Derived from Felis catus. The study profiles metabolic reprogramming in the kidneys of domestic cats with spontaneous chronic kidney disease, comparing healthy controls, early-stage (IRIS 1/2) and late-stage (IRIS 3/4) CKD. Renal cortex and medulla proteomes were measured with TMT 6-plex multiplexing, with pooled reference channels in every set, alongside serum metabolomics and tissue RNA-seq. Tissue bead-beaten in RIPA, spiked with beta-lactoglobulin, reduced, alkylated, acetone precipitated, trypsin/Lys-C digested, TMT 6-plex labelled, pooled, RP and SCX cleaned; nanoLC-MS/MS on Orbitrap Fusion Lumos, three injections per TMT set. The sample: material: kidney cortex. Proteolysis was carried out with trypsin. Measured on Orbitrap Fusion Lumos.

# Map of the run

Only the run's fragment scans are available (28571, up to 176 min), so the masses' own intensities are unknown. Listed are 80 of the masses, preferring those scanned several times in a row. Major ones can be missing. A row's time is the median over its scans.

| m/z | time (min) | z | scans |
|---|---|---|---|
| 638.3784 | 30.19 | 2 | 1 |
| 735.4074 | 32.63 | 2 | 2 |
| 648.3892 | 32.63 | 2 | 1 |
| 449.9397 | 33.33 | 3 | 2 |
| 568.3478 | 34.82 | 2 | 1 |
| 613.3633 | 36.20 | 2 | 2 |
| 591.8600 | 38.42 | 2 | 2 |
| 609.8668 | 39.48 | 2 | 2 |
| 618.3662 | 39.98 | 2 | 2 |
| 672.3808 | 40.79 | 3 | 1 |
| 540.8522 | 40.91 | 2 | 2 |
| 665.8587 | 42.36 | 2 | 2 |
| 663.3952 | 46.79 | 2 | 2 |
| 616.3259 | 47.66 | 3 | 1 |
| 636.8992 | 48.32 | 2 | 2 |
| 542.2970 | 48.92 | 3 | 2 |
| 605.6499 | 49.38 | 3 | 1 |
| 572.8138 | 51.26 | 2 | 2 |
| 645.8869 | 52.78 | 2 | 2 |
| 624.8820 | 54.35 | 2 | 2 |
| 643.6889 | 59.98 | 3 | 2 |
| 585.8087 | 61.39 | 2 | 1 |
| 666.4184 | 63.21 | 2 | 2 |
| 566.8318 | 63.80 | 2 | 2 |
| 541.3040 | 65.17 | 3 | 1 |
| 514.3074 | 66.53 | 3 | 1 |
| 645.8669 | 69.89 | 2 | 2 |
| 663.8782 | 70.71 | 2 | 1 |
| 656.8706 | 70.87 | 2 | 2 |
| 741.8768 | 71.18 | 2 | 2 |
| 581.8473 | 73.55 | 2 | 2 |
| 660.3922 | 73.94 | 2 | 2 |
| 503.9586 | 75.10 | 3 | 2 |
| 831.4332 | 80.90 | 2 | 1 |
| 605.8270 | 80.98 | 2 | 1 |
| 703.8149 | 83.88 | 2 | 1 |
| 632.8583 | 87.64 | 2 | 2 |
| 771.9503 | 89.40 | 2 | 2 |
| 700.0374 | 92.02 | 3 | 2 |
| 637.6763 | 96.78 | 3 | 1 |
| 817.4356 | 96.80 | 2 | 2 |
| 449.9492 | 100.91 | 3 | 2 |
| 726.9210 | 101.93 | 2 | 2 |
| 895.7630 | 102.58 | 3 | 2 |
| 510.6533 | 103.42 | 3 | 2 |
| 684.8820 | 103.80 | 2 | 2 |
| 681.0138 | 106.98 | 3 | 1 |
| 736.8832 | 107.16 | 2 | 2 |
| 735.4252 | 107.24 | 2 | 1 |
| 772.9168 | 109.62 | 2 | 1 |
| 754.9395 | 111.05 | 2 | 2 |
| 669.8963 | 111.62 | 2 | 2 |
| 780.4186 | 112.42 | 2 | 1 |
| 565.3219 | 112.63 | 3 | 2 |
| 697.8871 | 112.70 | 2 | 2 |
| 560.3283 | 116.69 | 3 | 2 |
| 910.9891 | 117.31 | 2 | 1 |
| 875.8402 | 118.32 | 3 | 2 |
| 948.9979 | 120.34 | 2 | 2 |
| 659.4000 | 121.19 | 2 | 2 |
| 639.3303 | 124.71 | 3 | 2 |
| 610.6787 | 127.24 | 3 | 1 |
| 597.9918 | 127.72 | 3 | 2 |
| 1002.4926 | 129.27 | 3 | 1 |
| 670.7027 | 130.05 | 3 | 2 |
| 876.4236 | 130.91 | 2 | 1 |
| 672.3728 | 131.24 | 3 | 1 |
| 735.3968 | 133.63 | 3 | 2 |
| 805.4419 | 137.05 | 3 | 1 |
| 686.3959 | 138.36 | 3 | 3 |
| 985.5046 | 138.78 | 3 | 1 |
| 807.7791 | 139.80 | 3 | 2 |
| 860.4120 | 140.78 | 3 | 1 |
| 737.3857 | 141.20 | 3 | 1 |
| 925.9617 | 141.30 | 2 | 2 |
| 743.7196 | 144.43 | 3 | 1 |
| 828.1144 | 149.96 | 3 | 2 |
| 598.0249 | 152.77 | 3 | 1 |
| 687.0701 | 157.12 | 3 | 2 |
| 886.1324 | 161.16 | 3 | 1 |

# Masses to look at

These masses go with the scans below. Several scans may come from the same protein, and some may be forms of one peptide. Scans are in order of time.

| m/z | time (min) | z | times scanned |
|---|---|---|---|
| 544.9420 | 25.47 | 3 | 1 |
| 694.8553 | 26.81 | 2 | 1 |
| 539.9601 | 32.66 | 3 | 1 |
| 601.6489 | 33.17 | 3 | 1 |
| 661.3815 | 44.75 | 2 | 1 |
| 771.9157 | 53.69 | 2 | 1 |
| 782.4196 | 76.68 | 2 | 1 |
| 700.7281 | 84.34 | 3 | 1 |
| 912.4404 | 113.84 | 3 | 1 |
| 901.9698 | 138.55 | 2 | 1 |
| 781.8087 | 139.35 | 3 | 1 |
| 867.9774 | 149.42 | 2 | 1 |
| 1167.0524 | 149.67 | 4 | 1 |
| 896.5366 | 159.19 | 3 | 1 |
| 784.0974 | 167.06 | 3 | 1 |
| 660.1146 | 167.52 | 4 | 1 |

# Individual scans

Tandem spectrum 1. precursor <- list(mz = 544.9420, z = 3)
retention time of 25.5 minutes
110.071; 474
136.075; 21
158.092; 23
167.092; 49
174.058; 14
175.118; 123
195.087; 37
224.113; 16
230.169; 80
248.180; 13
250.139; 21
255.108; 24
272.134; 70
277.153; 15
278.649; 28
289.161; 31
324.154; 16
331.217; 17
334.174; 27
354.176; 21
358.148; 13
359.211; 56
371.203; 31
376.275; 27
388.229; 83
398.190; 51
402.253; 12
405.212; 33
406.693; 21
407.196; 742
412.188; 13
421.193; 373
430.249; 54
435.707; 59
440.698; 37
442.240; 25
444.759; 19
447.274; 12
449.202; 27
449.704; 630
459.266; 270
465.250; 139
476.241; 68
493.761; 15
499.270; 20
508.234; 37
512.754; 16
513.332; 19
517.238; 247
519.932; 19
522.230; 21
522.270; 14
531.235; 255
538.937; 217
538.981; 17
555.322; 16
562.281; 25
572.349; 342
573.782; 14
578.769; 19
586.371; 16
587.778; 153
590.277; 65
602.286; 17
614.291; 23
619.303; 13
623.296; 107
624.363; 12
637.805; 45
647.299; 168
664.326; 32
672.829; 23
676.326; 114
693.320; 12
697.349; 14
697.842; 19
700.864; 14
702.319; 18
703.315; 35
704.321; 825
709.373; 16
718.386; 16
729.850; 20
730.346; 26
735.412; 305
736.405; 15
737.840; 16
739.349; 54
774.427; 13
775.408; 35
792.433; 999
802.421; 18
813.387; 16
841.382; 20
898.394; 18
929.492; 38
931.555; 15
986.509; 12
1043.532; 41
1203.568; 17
Ion assignments: H immonium = 110.071, Y immonium = 136.075, y1-NH3 = 158.092, internal-GH-CO = 167.092, y1 = 175.118, internal-GH = 195.087, whole tag = 230.169, y2-NH3 = 272.134, internal-YL = 277.153, y2 = 289.161, a1 = 331.217, internal-GYL = 334.174, internal-HGY = 358.148, b1 = 359.211, y3-NH3 = 371.203, y3 = 388.229, a2 = 402.253, internal-GYLA = 405.212, b6-H2O(2+) = 412.188, b6(2+) = 421.193, b2 = 430.249, b7-H2O(2+) = 440.698, y4-NH3 = 442.240, b7(2+) = 449.704, y4 = 459.266, y8(2+) = 465.250, y9(2+) = 493.761, b8-H2O(2+) = 522.230, y10(2+) = 522.270, b8(2+) = 531.235, parent-H2O(3+) = 538.937, y5-NH3 = 555.322, a3 = 562.281, y5 = 572.349, b9-H2O(2+) = 578.769, b9(2+) = 587.778, b3 = 590.277, y11(2+) = 602.286, b10-H2O(2+) = 614.291, a4 = 619.303, b10(2+) = 623.296, y12(2+) = 637.805, b4 = 647.299, b11(2+) = 672.829, a5 = 676.326, b5 = 704.321, y6-NH3 = 718.386, b12(2+) = 729.850, b12(2+) isotope = 730.346, y6 = 735.412, y7-NH3 = 775.408, y7 = 792.433, a6 = 813.387, b6 = 841.382, b7 = 898.394, y8 = 929.492, y9 = 986.509, y10 = 1043.532, y11 = 1203.568
Top candidate: [TMT6plex]-EAC[Carbamidomethyl]GGHGYLAVNR - very high, 99%

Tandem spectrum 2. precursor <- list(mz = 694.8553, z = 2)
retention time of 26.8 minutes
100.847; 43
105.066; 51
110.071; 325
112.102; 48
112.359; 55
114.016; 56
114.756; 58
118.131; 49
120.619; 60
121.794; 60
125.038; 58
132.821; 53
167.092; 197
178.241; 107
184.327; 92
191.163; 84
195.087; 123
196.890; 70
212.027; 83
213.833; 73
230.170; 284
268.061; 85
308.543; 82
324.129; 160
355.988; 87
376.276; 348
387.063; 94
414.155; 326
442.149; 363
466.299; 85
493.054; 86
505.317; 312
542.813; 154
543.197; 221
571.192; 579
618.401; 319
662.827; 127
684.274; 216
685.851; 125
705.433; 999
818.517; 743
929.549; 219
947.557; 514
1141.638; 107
Ion assignments: H immonium = 110.071, internal-GH-CO = 167.092, internal-GH = 195.087, whole tag = 230.170, internal-GHE = 324.129, y1 = 376.276, a4 = 414.155, b4 = 442.149, y2 = 505.317, y7(2+) = 542.813, a5 = 543.197, b5 = 571.192, y3 = 618.401, b6 = 684.274, parent-H2O(2+) = 685.851, y4 = 705.433, y5 = 818.517, y6-H2O = 929.549, y6 = 947.557, y8 = 1141.638
Top candidate: SC[Carbamidomethyl]GHELSLEK[TMT6plex] - very high, 99%

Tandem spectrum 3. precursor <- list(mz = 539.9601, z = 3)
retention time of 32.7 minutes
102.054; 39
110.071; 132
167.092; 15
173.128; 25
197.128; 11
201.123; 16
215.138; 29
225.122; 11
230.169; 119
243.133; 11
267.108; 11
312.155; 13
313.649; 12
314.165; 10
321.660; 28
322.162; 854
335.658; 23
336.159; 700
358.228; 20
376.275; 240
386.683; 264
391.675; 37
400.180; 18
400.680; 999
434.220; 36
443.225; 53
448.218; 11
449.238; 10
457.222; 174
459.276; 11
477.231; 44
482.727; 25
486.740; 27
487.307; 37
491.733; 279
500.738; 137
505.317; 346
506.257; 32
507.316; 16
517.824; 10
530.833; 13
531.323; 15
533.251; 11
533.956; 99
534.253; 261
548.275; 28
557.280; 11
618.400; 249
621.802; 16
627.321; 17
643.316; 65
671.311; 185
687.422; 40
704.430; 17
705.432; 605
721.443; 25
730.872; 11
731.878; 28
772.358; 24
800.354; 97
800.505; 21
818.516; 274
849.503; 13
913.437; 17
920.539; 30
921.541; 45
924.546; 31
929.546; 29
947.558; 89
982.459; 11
Relative to scan 2, this peptide measures about 229.16 Da heavier. Recurring here: scan 2's y1, y2, y3, y4, y5 and y6. Moved by the same mass: that scan's b4 to 671.311, b5 to 800.354, b6 to 913.437.
Ion assignments: E immonium = 102.054, H immonium = 110.071, internal-LS-CO = 173.128, internal-LS = 201.123, internal-EL-CO = 215.138, internal-EL-H2O = 225.122, whole tag = 230.169, internal-EL = 243.133, internal-HE = 267.108, b4(2+) = 336.159, y1 = 376.275, b5-H2O(2+) = 391.675, b5(2+) = 400.680, b6-H2O(2+) = 448.218, a2 = 449.238, b6(2+) = 457.222, b2 = 477.231, y2-H2O = 487.307, b7-H2O(2+) = 491.733, b7(2+) = 500.738, y2 = 505.317, a3 = 506.257, parent-H2O(3+) = 533.956, b3 = 534.253, b8-H2O(2+) = 548.275, b8(2+) = 557.280, y3 = 618.400, b9(2+) = 621.802, a4 = 643.316, b4 = 671.311, y4-H2O = 687.422, y4 = 705.432, a5 = 772.358, b5 = 800.354, y5-H2O = 800.505, y5 = 818.516, b6 = 913.437, y6-H2O = 929.546, y6 = 947.558, b7-H2O = 982.459
Top candidate: [TMT6plex]-SC[Carbamidomethyl]GHELSLEK[TMT6plex] - very high, 99%

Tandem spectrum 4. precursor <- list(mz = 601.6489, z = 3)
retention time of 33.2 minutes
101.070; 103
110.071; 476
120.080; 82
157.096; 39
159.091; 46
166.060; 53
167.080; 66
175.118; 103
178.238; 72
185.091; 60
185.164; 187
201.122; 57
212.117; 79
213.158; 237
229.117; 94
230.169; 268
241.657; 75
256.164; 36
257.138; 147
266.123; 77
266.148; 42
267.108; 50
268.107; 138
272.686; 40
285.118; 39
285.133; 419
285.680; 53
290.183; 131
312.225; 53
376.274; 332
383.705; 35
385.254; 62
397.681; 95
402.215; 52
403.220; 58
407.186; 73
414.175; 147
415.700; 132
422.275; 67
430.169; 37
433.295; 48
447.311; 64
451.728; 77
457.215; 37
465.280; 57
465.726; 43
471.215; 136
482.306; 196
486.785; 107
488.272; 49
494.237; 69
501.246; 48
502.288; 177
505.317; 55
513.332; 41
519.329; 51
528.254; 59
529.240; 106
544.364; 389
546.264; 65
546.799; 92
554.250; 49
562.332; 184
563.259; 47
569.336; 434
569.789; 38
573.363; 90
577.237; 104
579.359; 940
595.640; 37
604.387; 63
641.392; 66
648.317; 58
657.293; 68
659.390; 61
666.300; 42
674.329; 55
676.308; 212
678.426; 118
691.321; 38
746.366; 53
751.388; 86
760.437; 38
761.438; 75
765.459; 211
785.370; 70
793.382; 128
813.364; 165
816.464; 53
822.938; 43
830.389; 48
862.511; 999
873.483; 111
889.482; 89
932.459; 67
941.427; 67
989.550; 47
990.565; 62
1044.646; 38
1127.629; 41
Ion assignments: Q immonium = 101.070, H immonium = 110.071, F immonium = 120.080, internal-PS-CO = 157.096, internal-PS-H2O = 167.080, y1 = 175.118, internal-PS = 185.091, y4(2+) = 241.657, a2 = 257.138, internal-HQ = 266.123, internal-HE = 267.108, b2 = 285.133, y5(2+) = 290.183, y3 = 385.254, b6(2+) = 407.186, b3 = 414.175, internal-HEY = 430.169, y4-NH3 = 465.280, b7(2+) = 471.215, y4 = 482.306, y9-H2O(2+) = 486.785, internal-YVHQ = 528.254, internal-HEYV = 529.240, b9-H2O(2+) = 554.250, y5-NH3 = 562.332, b9(2+) = 563.259, b4 = 577.237, y5 = 579.359, parent-H2O(3+) = 595.640, b5 = 676.308, y6 = 678.426, y13-NH3(2+) = 751.388, y7 = 765.459, a6 = 785.370, b6 = 813.364, y8 = 862.511, b7 = 941.427, y9 = 990.565, y10 = 1127.629
Top candidate: FHEYVHQPSVPPPLR - very high, 99%

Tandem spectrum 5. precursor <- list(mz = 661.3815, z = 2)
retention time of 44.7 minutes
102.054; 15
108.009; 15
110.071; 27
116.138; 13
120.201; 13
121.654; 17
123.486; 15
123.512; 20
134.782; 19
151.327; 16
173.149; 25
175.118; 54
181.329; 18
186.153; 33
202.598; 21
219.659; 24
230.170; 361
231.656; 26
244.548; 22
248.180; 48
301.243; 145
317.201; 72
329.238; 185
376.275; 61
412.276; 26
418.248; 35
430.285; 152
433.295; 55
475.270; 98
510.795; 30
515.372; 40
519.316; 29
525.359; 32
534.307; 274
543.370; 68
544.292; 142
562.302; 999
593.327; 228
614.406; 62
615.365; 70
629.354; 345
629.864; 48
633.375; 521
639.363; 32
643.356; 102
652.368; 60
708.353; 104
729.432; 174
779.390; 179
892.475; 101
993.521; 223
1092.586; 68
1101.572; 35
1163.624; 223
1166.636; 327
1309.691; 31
Ion assignments: whole tag = 230.170, a1 = 301.243, b1 = 329.238, y1 = 376.275, b2-H2O = 412.276, b2 = 430.285, y2 = 433.295, a3 = 515.372, b3-H2O = 525.359, b3 = 543.370, y3 = 593.327, b4 = 614.406, parent-H2O(2+) = 652.368, y4 = 708.353, b5 = 729.432, y5 = 779.390, y6 = 892.475, y7 = 993.521
Top candidate: [TMT6plex]-VTIADC[Carbamidomethyl]GK[TMT6plex] - very high, 99%

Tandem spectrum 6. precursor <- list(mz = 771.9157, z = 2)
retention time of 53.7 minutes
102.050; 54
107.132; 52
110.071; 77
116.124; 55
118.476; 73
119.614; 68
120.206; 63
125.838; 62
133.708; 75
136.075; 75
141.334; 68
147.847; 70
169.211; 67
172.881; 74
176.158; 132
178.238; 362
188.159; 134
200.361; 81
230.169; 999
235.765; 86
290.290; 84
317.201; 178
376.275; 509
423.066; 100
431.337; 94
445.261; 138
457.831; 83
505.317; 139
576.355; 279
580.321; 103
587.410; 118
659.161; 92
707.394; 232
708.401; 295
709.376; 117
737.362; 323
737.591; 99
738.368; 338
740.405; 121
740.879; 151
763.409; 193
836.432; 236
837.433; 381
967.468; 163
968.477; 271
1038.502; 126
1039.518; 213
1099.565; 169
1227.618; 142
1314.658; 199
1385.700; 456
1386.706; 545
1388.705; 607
Ion assignments: whole tag = 230.169, y1 = 376.275, y2 = 505.317, y3 = 576.355, parent-NH3(2+) = 763.409, y5 = 837.433, b6 = 967.468, b7 = 1038.502
Top candidate: [TMT6plex]-FSLENM[Oxidation]AQ[Deamidated]K[TMT6plex] - very high, 98%

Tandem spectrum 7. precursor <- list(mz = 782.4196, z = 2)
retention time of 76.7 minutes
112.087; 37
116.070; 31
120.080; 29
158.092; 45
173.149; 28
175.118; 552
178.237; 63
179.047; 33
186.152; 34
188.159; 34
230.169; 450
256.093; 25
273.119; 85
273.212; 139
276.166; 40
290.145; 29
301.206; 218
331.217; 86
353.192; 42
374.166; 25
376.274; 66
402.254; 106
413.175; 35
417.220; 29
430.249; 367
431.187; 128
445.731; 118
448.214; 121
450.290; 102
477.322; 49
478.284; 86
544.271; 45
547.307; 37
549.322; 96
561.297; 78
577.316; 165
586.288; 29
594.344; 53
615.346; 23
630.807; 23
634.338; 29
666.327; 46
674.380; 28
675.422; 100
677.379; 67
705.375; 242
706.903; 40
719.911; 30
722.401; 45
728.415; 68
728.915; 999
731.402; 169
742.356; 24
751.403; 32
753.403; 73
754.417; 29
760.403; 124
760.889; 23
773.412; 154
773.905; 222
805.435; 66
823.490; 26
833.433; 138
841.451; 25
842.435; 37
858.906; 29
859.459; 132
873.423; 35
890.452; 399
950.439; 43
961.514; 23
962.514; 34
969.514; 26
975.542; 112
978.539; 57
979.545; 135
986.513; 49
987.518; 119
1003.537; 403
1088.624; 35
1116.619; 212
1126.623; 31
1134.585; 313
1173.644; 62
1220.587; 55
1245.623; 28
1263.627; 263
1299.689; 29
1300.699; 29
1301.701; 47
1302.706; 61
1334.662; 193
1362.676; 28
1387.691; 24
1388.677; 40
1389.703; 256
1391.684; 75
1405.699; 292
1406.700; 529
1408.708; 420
Ion assignments: R-NH3 immonium = 112.087, F immonium = 120.080, y1-NH3 = 158.092, y1 = 175.118, whole tag = 230.169, y2-NH3 = 273.119, a1 = 273.212, y2 = 290.145, b1 = 301.206, y3-NH3 = 374.166, a2 = 402.254, b2 = 430.249, y4-NH3 = 431.187, y4 = 448.214, y5-NH3 = 544.271, a3 = 549.322, y5 = 561.297, b3 = 577.316, y6 = 674.380, a4 = 677.379, b4 = 705.375, y7 = 731.402, parent-H2O(2+) = 773.412, parent-NH3(2+) = 773.905, a5 = 805.435, b5 = 833.433, y8-H2O = 841.451, y8-NH3 = 842.435, y8 = 859.459, b6-NH3 = 873.423, b6 = 890.452, y9-H2O = 969.514, a7 = 975.542, b7-NH3 = 986.513, y9 = 987.518, b7 = 1003.537, a8 = 1088.624, b8 = 1116.619, y10 = 1134.585, b9 = 1173.644, y11-H2O = 1245.623, y11 = 1263.627, b11 = 1389.703
Top candidate: [TMT6plex]-AEFQQGLIGTDR - very high, 99%

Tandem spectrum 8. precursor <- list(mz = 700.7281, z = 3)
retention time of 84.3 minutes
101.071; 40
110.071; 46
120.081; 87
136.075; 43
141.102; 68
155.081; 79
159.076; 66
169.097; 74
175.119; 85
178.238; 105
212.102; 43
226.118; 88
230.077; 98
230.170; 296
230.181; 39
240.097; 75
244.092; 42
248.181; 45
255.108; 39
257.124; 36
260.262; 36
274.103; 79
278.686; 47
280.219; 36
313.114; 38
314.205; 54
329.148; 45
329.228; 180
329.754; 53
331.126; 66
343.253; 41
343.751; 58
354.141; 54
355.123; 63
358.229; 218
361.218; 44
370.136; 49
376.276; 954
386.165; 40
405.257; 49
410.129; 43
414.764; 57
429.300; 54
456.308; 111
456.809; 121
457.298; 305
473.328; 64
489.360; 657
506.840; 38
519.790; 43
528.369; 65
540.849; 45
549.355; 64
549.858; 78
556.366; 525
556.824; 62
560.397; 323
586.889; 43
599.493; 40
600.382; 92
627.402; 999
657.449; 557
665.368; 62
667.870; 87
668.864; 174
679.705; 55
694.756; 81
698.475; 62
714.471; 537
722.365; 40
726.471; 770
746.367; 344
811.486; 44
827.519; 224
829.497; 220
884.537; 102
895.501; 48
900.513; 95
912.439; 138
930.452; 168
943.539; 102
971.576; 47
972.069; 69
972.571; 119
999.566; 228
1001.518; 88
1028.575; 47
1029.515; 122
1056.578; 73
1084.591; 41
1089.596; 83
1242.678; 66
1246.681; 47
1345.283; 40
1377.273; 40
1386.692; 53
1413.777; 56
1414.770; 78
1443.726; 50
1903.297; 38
Ion assignments: Q immonium = 101.071, internal-PA-CO = 141.102, internal-GP = 155.081, internal-TG = 159.076, internal-PA = 169.097, internal-GPA = 226.118, internal-ND = 230.077, whole tag = 230.170, internal-TGD = 274.103, internal-TND-H2O = 313.114, y4(2+) = 329.228, internal-TND = 331.126, b1 = 358.229, y1 = 376.276, a2 = 429.300, b2 = 457.298, y2 = 489.360, a3 = 528.369, b3 = 556.366, y3 = 560.397, b4 = 627.402, y4 = 657.449, a5 = 698.475, y5 = 714.471, b5 = 726.471, y6-H2O = 811.486, b6 = 827.519, y6 = 829.497, b7 = 884.537, y7 = 943.539, a8 = 971.576, b8 = 999.566, b9 = 1056.578, y9-NH3 = 1084.591, b13 = 1443.726
Top candidate: [TMT6plex]-QVVAVTGDGTNDGPALK[TMT6plex] - very high, 99%

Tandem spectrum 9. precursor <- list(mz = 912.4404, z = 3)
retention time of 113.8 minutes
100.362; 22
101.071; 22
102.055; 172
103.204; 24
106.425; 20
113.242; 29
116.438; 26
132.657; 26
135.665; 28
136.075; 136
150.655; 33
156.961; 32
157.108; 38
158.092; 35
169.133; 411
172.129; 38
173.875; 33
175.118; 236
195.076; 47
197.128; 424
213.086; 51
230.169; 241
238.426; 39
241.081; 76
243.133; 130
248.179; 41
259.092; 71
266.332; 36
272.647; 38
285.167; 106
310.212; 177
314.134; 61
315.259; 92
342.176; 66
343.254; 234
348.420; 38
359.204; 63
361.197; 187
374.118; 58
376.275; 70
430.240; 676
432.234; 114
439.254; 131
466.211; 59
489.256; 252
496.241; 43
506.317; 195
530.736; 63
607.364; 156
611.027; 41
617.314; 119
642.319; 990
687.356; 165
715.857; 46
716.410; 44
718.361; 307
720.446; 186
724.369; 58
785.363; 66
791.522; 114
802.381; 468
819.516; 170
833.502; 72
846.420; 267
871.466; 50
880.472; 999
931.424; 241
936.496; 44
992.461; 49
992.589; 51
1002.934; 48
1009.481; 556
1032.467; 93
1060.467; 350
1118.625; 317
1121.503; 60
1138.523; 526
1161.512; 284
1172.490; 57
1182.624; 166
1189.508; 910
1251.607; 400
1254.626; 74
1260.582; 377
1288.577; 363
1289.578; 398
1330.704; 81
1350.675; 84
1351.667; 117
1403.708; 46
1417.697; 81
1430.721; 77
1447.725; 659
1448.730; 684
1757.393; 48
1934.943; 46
Ion assignments: Q immonium = 101.071, E immonium = 102.055, Y immonium = 136.075, y1-H2O = 157.108, y1-NH3 = 158.092, internal-VP-CO = 169.133, y1 = 175.118, internal-VP = 197.128, internal-EE-H2O = 241.081, internal-LE = 243.133, internal-EE = 259.092, b2 = 285.167, internal-PVL = 310.212, internal-PTD = 314.134, y2 = 361.197, internal-DEE = 374.118, b3 = 432.234, internal-PVLE = 439.254, b8(2+) = 466.211, b4 = 489.256, y7-H2O(2+) = 496.241, b9(2+) = 530.736, y4 = 617.314, b6 = 687.356, y11-NH3(2+) = 715.857, y5 = 718.361, y11(2+) = 724.369, b7 = 802.381, y6 = 846.420, b8 = 931.424, y7-NH3 = 992.461, y7 = 1009.481, a9 = 1032.467, b9 = 1060.467, y8-NH3 = 1121.503, y8 = 1138.523, a10 = 1161.512, b10-NH3 = 1172.490, b10 = 1189.508, y9 = 1251.607, a11 = 1260.582, b11 = 1288.577, b11 isotope = 1289.578, y10 = 1350.675, y11 = 1447.725, y11 isotope = 1448.730
Top candidate: RQFGPTDEEEVPVLEYQTQQWR - very high, 99%

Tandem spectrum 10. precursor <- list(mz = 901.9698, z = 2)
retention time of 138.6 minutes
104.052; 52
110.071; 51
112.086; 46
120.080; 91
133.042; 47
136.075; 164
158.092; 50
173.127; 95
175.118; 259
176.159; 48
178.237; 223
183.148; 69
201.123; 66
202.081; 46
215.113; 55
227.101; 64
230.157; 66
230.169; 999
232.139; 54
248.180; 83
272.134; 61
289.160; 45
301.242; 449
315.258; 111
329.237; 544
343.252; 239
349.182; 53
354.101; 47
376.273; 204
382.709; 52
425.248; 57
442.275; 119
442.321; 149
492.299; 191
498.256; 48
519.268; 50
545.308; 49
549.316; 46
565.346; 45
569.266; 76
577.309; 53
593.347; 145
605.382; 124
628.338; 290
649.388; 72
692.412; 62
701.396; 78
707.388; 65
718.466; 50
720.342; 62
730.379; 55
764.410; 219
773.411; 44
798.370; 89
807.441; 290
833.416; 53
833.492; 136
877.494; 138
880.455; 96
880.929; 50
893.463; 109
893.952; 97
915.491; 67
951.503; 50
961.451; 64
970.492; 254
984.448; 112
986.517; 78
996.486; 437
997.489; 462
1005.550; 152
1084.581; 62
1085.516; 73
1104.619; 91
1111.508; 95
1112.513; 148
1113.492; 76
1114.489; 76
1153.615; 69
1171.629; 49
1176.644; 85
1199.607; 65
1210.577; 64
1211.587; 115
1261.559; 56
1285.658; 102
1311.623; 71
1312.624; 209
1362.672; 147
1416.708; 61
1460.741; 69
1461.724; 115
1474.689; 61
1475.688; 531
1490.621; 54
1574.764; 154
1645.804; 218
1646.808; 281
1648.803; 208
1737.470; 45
Ion assignments: M immonium = 104.052, R-NH3 immonium = 112.086, Y immonium = 136.075, y1-NH3 = 158.092, y1 = 175.118, y2-NH3 = 215.113, whole tag = 230.169, y2 = 232.139, y3-NH3 = 272.134, y3 = 289.160, a1 = 301.242, b1 = 329.237, b2 = 492.299, y5 = 519.268, a3 = 565.346, b3 = 593.347, b4 = 692.412, y7 = 720.342, b5 = 807.441, y8 = 833.416, b6 = 970.492, y9 = 996.486, y9 isotope = 997.489, y10 = 1111.508, y11 = 1210.577, y12 = 1311.623, y13 = 1474.689
Top candidate: [TMT6plex]-VYTVDYLSNMVGGR - very high, 99%

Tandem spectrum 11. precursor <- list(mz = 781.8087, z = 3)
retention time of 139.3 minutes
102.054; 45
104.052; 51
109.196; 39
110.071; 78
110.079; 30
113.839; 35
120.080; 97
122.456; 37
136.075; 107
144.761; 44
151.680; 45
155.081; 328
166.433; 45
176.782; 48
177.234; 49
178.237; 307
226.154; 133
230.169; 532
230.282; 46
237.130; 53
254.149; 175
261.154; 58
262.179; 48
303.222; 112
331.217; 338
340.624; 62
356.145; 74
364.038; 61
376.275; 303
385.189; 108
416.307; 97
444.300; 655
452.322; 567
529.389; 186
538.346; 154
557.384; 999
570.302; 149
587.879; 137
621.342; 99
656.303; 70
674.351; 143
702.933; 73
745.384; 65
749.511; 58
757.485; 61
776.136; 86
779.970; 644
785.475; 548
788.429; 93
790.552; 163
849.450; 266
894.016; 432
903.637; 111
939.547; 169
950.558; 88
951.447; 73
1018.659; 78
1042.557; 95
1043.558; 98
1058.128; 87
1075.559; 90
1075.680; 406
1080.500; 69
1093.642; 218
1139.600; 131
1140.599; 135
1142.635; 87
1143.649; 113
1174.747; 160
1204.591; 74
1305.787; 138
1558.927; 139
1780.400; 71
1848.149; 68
Ion assignments: M immonium = 104.052, internal-PG = 155.081, whole tag = 230.169, internal-PGV = 254.149, a1 = 303.222, b1 = 331.217, y1 = 376.275, internal-MPGV = 385.189, a2 = 416.307, b2 = 444.300, y4(2+) = 452.322, a3 = 529.389, y6(2+) = 538.346, b3 = 557.384, y7(2+) = 587.879, y9(2+) = 702.933, a5 = 757.485, parent-NH3(3+) = 776.136, y11(2+) = 779.970, b5 = 785.475, y3 = 790.552, y13(2+) = 894.016, y4 = 903.637, b7 = 939.547, y14(2+) = 950.558, y5 = 1018.659, y6 = 1075.680, y7 = 1174.747, y8 = 1305.787, y11 = 1558.927
Top candidate: [TMT6plex]-TLLPMPGVMVGDIGK[TMT6plex]K[TMT6plex] - very high, 99%

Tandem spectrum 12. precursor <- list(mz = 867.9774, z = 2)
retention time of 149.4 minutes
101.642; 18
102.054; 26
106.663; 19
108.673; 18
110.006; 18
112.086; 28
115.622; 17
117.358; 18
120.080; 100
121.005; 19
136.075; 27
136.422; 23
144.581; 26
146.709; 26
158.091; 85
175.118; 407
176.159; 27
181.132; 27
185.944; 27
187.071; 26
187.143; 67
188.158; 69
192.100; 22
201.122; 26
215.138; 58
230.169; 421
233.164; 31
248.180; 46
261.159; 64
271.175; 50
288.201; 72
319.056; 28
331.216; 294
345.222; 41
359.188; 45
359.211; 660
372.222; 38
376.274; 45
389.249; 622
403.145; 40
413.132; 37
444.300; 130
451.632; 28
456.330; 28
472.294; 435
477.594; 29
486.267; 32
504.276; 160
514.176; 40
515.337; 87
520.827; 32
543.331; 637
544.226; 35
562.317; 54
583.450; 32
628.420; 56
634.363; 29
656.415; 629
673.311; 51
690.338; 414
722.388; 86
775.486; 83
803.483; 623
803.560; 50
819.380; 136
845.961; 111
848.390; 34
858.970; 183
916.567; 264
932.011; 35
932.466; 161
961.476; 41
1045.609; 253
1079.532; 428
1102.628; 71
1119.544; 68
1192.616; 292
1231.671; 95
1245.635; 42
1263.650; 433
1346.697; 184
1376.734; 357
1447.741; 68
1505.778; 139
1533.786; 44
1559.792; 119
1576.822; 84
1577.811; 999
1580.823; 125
Ion assignments: E immonium = 102.054, R-NH3 immonium = 112.086, F immonium = 120.080, y1-NH3 = 158.091, y1 = 175.118, internal-EG = 187.071, internal-TL-CO = 187.143, internal-TL = 215.138, whole tag = 230.169, internal-LF-CO = 233.164, internal-LF = 261.159, y2-NH3 = 271.175, y2 = 288.201, a1 = 331.216, b1 = 359.211, y3-NH3 = 372.222, y3 = 389.249, internal-GEDT = 403.145, a2 = 444.300, b2 = 472.294, y4-H2O = 486.267, y4 = 504.276, a3 = 515.337, b3 = 543.331, a4 = 628.420, b4 = 656.415, y6-NH3 = 673.311, y6 = 690.338, a5 = 775.486, b5 = 803.483, y7 = 819.380, parent-H2O(2+) = 858.970, b6 = 916.567, y8 = 932.466, b7 = 1045.609, y9 = 1079.532, b8 = 1102.628, y10 = 1192.616, b9 = 1231.671, y11-H2O = 1245.635, y11 = 1263.650, b10 = 1346.697, y12 = 1376.734, b11 = 1447.741
Top candidate: [TMT6plex]-ELALFLEGEDTLR - very high, 99%

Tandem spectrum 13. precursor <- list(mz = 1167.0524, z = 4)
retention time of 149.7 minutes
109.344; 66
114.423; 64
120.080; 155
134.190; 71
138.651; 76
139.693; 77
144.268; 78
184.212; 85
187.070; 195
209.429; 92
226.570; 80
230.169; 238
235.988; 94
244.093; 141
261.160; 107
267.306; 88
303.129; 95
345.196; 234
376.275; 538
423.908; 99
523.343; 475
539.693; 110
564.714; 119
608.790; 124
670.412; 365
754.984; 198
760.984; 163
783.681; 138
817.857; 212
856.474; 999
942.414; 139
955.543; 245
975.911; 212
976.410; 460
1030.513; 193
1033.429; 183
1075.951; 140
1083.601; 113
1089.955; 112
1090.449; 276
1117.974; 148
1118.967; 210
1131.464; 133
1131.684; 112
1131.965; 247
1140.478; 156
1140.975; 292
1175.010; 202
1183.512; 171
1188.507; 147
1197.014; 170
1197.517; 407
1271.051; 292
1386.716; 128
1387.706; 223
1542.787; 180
Ion assignments: F immonium = 120.080, internal-DA = 187.070, whole tag = 230.169, internal-DQ = 244.093, internal-IF = 261.160, b1 = 345.196, y1 = 376.275, y2 = 523.343, b9(2+) = 608.790, y3 = 670.412, b13(2+) = 817.857, y5 = 856.474, y6 = 955.543, b16(2+) = 975.911, b16(2+) isotope = 976.410, b7 = 1030.513, y7 = 1083.601, b18(2+) = 1089.955, b18(2+) isotope = 1090.449, b19-H2O(2+) = 1131.464, b19-NH3(2+) = 1131.965, b19(2+) = 1140.478, b19(2+) isotope = 1140.975, b20-NH3(2+) = 1188.507, b20(2+) = 1197.014, b20(2+) isotope = 1197.517, y10 = 1386.716, y12 = 1542.787
Top candidate: [TMT6plex]-DYGPRPDADSESDNSDNNTIFVQGLGEGVSTDQVGEFFK[TMT6plex] - high, 90%

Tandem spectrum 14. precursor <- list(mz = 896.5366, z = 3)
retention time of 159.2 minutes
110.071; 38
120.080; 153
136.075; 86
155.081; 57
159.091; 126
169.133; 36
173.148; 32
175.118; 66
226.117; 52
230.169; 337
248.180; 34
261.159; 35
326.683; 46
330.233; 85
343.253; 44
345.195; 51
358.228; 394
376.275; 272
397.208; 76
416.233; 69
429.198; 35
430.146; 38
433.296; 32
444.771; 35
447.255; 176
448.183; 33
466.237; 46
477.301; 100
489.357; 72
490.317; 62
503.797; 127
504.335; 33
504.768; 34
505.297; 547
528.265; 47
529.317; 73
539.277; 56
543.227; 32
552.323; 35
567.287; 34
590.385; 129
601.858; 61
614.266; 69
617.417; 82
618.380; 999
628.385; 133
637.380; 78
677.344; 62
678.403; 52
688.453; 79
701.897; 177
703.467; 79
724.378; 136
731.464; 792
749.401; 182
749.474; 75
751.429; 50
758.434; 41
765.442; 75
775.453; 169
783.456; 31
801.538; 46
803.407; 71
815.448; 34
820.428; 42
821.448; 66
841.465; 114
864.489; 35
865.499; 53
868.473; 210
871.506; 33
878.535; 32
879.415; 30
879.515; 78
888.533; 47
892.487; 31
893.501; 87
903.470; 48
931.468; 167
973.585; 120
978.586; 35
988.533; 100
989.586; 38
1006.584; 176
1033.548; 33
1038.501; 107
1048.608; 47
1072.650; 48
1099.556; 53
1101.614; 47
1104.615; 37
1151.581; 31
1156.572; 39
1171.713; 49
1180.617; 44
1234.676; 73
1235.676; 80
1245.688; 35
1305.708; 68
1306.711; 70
Ion assignments: H immonium = 110.071, whole tag = 230.169, b4(2+) = 326.683, b1 = 345.195, y1 = 376.275, internal-PVAE = 397.208, b6(2+) = 447.255, y2 = 489.357, b7(2+) = 503.797, b3 = 539.277, b8(2+) = 552.323, b9(2+) = 601.858, y3 = 617.417, b10(2+) = 637.380, y4 = 688.453, b11(2+) = 701.897, b12(2+) = 758.434, b5 = 765.442, y5 = 801.538, y15-H2O(2+) = 888.533, b6 = 893.501, y7 = 973.585, a7 = 978.586, b7 = 1006.584, y8 = 1072.650, y9 = 1171.713
Top candidate: [TMT6plex]-N[Deamidated]GHIIQLPVAEIVVGDIAQIK[TMT6plex] with an M+1 precursor - low, 40%

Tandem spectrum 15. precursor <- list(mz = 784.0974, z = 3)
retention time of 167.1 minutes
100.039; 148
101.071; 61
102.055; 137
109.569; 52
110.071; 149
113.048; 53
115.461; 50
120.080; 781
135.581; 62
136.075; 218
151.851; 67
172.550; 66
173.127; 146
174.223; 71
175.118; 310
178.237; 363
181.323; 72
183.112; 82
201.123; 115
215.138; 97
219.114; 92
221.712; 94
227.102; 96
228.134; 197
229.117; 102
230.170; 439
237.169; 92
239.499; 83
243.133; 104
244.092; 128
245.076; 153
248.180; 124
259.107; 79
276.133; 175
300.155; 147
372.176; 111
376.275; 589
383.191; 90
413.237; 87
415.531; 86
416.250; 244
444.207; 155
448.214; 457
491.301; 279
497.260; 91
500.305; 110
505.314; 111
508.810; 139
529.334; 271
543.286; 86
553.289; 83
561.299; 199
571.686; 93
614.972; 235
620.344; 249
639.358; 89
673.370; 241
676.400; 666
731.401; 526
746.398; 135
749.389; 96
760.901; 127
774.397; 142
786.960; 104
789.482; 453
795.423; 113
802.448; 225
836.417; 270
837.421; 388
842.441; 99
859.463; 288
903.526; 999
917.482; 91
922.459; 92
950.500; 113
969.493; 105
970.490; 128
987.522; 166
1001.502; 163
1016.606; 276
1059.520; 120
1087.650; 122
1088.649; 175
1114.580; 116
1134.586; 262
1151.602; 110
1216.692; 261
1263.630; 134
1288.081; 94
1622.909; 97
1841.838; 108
Compared with scan 7, the neutral mass is about 786.45 Da heavier. Shared peaks include that scan's y1, y4, y5, y7, y8, y9, y10 and y11. Shifted by that mass: scan 7's b1 to 1087.650 (b7 here), b2 to 1216.692 (b8 here).
Ion assignments: Q immonium = 101.071, E immonium = 102.055, F immonium = 120.080, y1 = 175.118, internal-LN = 228.134, whole tag = 230.170, internal-FQ = 276.133, b1 = 416.250, y4 = 448.214, b2 = 529.334, y5-H2O = 543.286, y5 = 561.299, b3 = 676.400, y7 = 731.401, b4 = 789.482, y8-NH3 = 842.441, y8 = 859.463, b5 = 903.526, y9-NH3 = 970.490, y9 = 987.522, b6 = 1016.606, b7 = 1087.650, y10 = 1134.586, b8 = 1216.692, y11 = 1263.630
Top candidate: [TMT6plex]-WLFLNLAEFQQGLIGTDR - very high, 99%

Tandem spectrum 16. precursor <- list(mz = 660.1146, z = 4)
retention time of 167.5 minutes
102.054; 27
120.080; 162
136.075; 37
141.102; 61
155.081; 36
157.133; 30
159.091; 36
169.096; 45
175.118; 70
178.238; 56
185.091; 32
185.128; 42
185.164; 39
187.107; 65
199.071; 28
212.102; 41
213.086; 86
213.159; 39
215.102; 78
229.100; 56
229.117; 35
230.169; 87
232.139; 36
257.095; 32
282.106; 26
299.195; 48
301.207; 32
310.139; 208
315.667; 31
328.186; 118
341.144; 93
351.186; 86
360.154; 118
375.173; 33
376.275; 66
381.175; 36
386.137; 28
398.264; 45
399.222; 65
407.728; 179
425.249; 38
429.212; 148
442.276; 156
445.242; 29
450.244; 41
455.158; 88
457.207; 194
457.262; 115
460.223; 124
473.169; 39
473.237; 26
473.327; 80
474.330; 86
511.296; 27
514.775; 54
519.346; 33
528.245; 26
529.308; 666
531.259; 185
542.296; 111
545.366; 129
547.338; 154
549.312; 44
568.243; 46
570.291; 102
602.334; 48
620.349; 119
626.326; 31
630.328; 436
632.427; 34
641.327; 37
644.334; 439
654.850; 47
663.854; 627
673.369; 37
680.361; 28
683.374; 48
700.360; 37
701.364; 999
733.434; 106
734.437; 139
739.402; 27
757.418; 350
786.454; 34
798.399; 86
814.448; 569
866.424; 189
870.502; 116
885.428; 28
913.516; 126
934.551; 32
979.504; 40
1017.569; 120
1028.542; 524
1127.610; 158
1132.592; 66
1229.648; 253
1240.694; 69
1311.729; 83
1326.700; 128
Ion assignments: F immonium = 120.080, internal-AP-CO = 141.102, internal-AL-CO = 157.133, internal-AP = 169.096, y1 = 175.118, internal-SP = 185.091, internal-AL = 185.128, internal-LV-CO = 185.164, internal-VD-CO = 187.107, internal-PD = 213.086, internal-LV = 213.159, internal-VD = 215.102, internal-LD = 229.117, whole tag = 230.169, y2 = 232.139, internal-PPD = 310.139, internal-LVD = 328.186, internal-PDF = 360.154, internal-APPD = 381.175, internal-ALVD = 399.222, y4-NH3 = 425.249, y4 = 442.276, internal-PPDF = 457.207, b2 = 460.223, internal-PDFI = 473.237, y5-H2O = 511.296, y5 = 529.308, b3 = 531.259, internal-PPDFI = 570.291, a4 = 602.334, y6-H2O = 626.326, b4 = 630.328, y6 = 644.334, y12-H2O(2+) = 654.850, y12(2+) = 663.854, a5 = 673.369, internal-PPDFIL = 683.374, b5 = 701.364, y7-H2O = 739.402, y7 = 757.418, a6 = 786.454, b6 = 814.448, y8 = 870.502, b7 = 913.516, y9 = 1017.569, b8 = 1028.542, b9 = 1127.610, y10 = 1132.592, y11 = 1229.648, b10 = 1240.694, b11 = 1311.729, y12 = 1326.700
Top candidate: [TMT6plex]-DDAVALVDVIAPPDFILDSPIGR - very high, 99%

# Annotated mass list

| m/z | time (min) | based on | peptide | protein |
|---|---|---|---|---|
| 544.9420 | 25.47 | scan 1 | [TMT6plex]-EAC[Carbamidomethyl]GGHGYLAVNR | ACOX3 |
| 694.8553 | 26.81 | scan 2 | SC[Carbamidomethyl]GHELSLEK[TMT6plex] | ACOX3 |
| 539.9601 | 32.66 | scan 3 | [TMT6plex]-SC[Carbamidomethyl]GHELSLEK[TMT6plex] | ACOX3 |
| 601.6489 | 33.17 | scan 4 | FHEYVHQPSVPPPLR | ACOX3 |
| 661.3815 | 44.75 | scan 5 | [TMT6plex]-VTIADC[Carbamidomethyl]GK[TMT6plex] | PPIB |
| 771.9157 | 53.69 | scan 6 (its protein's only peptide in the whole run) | [TMT6plex]-FSLENM[Oxidation]AQ[Deamidated]K[TMT6plex] | DST (rests on one peptide) |
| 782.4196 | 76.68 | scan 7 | [TMT6plex]-AEFQQGLIGTDR | ACOX3 |
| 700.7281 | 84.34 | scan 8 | [TMT6plex]-QVVAVTGDGTNDGPALK[TMT6plex] | ATP2B3 |
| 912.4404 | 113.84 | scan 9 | RQFGPTDEEEVPVLEYQTQQWR | ACOX3 |
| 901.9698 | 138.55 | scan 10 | [TMT6plex]-VYTVDYLSNMVGGR | BLMH |
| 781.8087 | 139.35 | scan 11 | [TMT6plex]-TLLPMPGVMVGDIGK[TMT6plex]K[TMT6plex] | ACOX3 |
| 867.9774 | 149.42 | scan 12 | [TMT6plex]-ELALFLEGEDTLR | ACOX3 |
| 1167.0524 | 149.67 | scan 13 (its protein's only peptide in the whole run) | [TMT6plex]-DYGPRPDADSESDNSDNNTIFVQGLGEGVSTDQVGEFFK[TMT6plex] | TAF15 (rests on one peptide) |
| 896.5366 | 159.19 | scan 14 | [TMT6plex]-N[Deamidated]GHIIQLPVAEIVVGDIAQIK[TMT6plex] with an M+1 precursor (only a guess) | a variant or close relative of ATP2B3, if the peptide is right |
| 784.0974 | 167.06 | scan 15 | [TMT6plex]-WLFLNLAEFQQGLIGTDR | ACOX3 |
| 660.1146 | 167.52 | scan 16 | [TMT6plex]-DDAVALVDVIAPPDFILDSPIGR | ACOX3 |

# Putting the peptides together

- Scans 1, 2, 3, 4, 7, 9, 11, 12, 15 and 16: 9 peptides of Acyl-coenzyme A oxidase (ACOX3, A0ABI7Z2U2). These scans cover residues 34-46, 64-73, 235-250, 334-355, 372-389, 424-436, 571-585 and 635-657 of its 700 residues.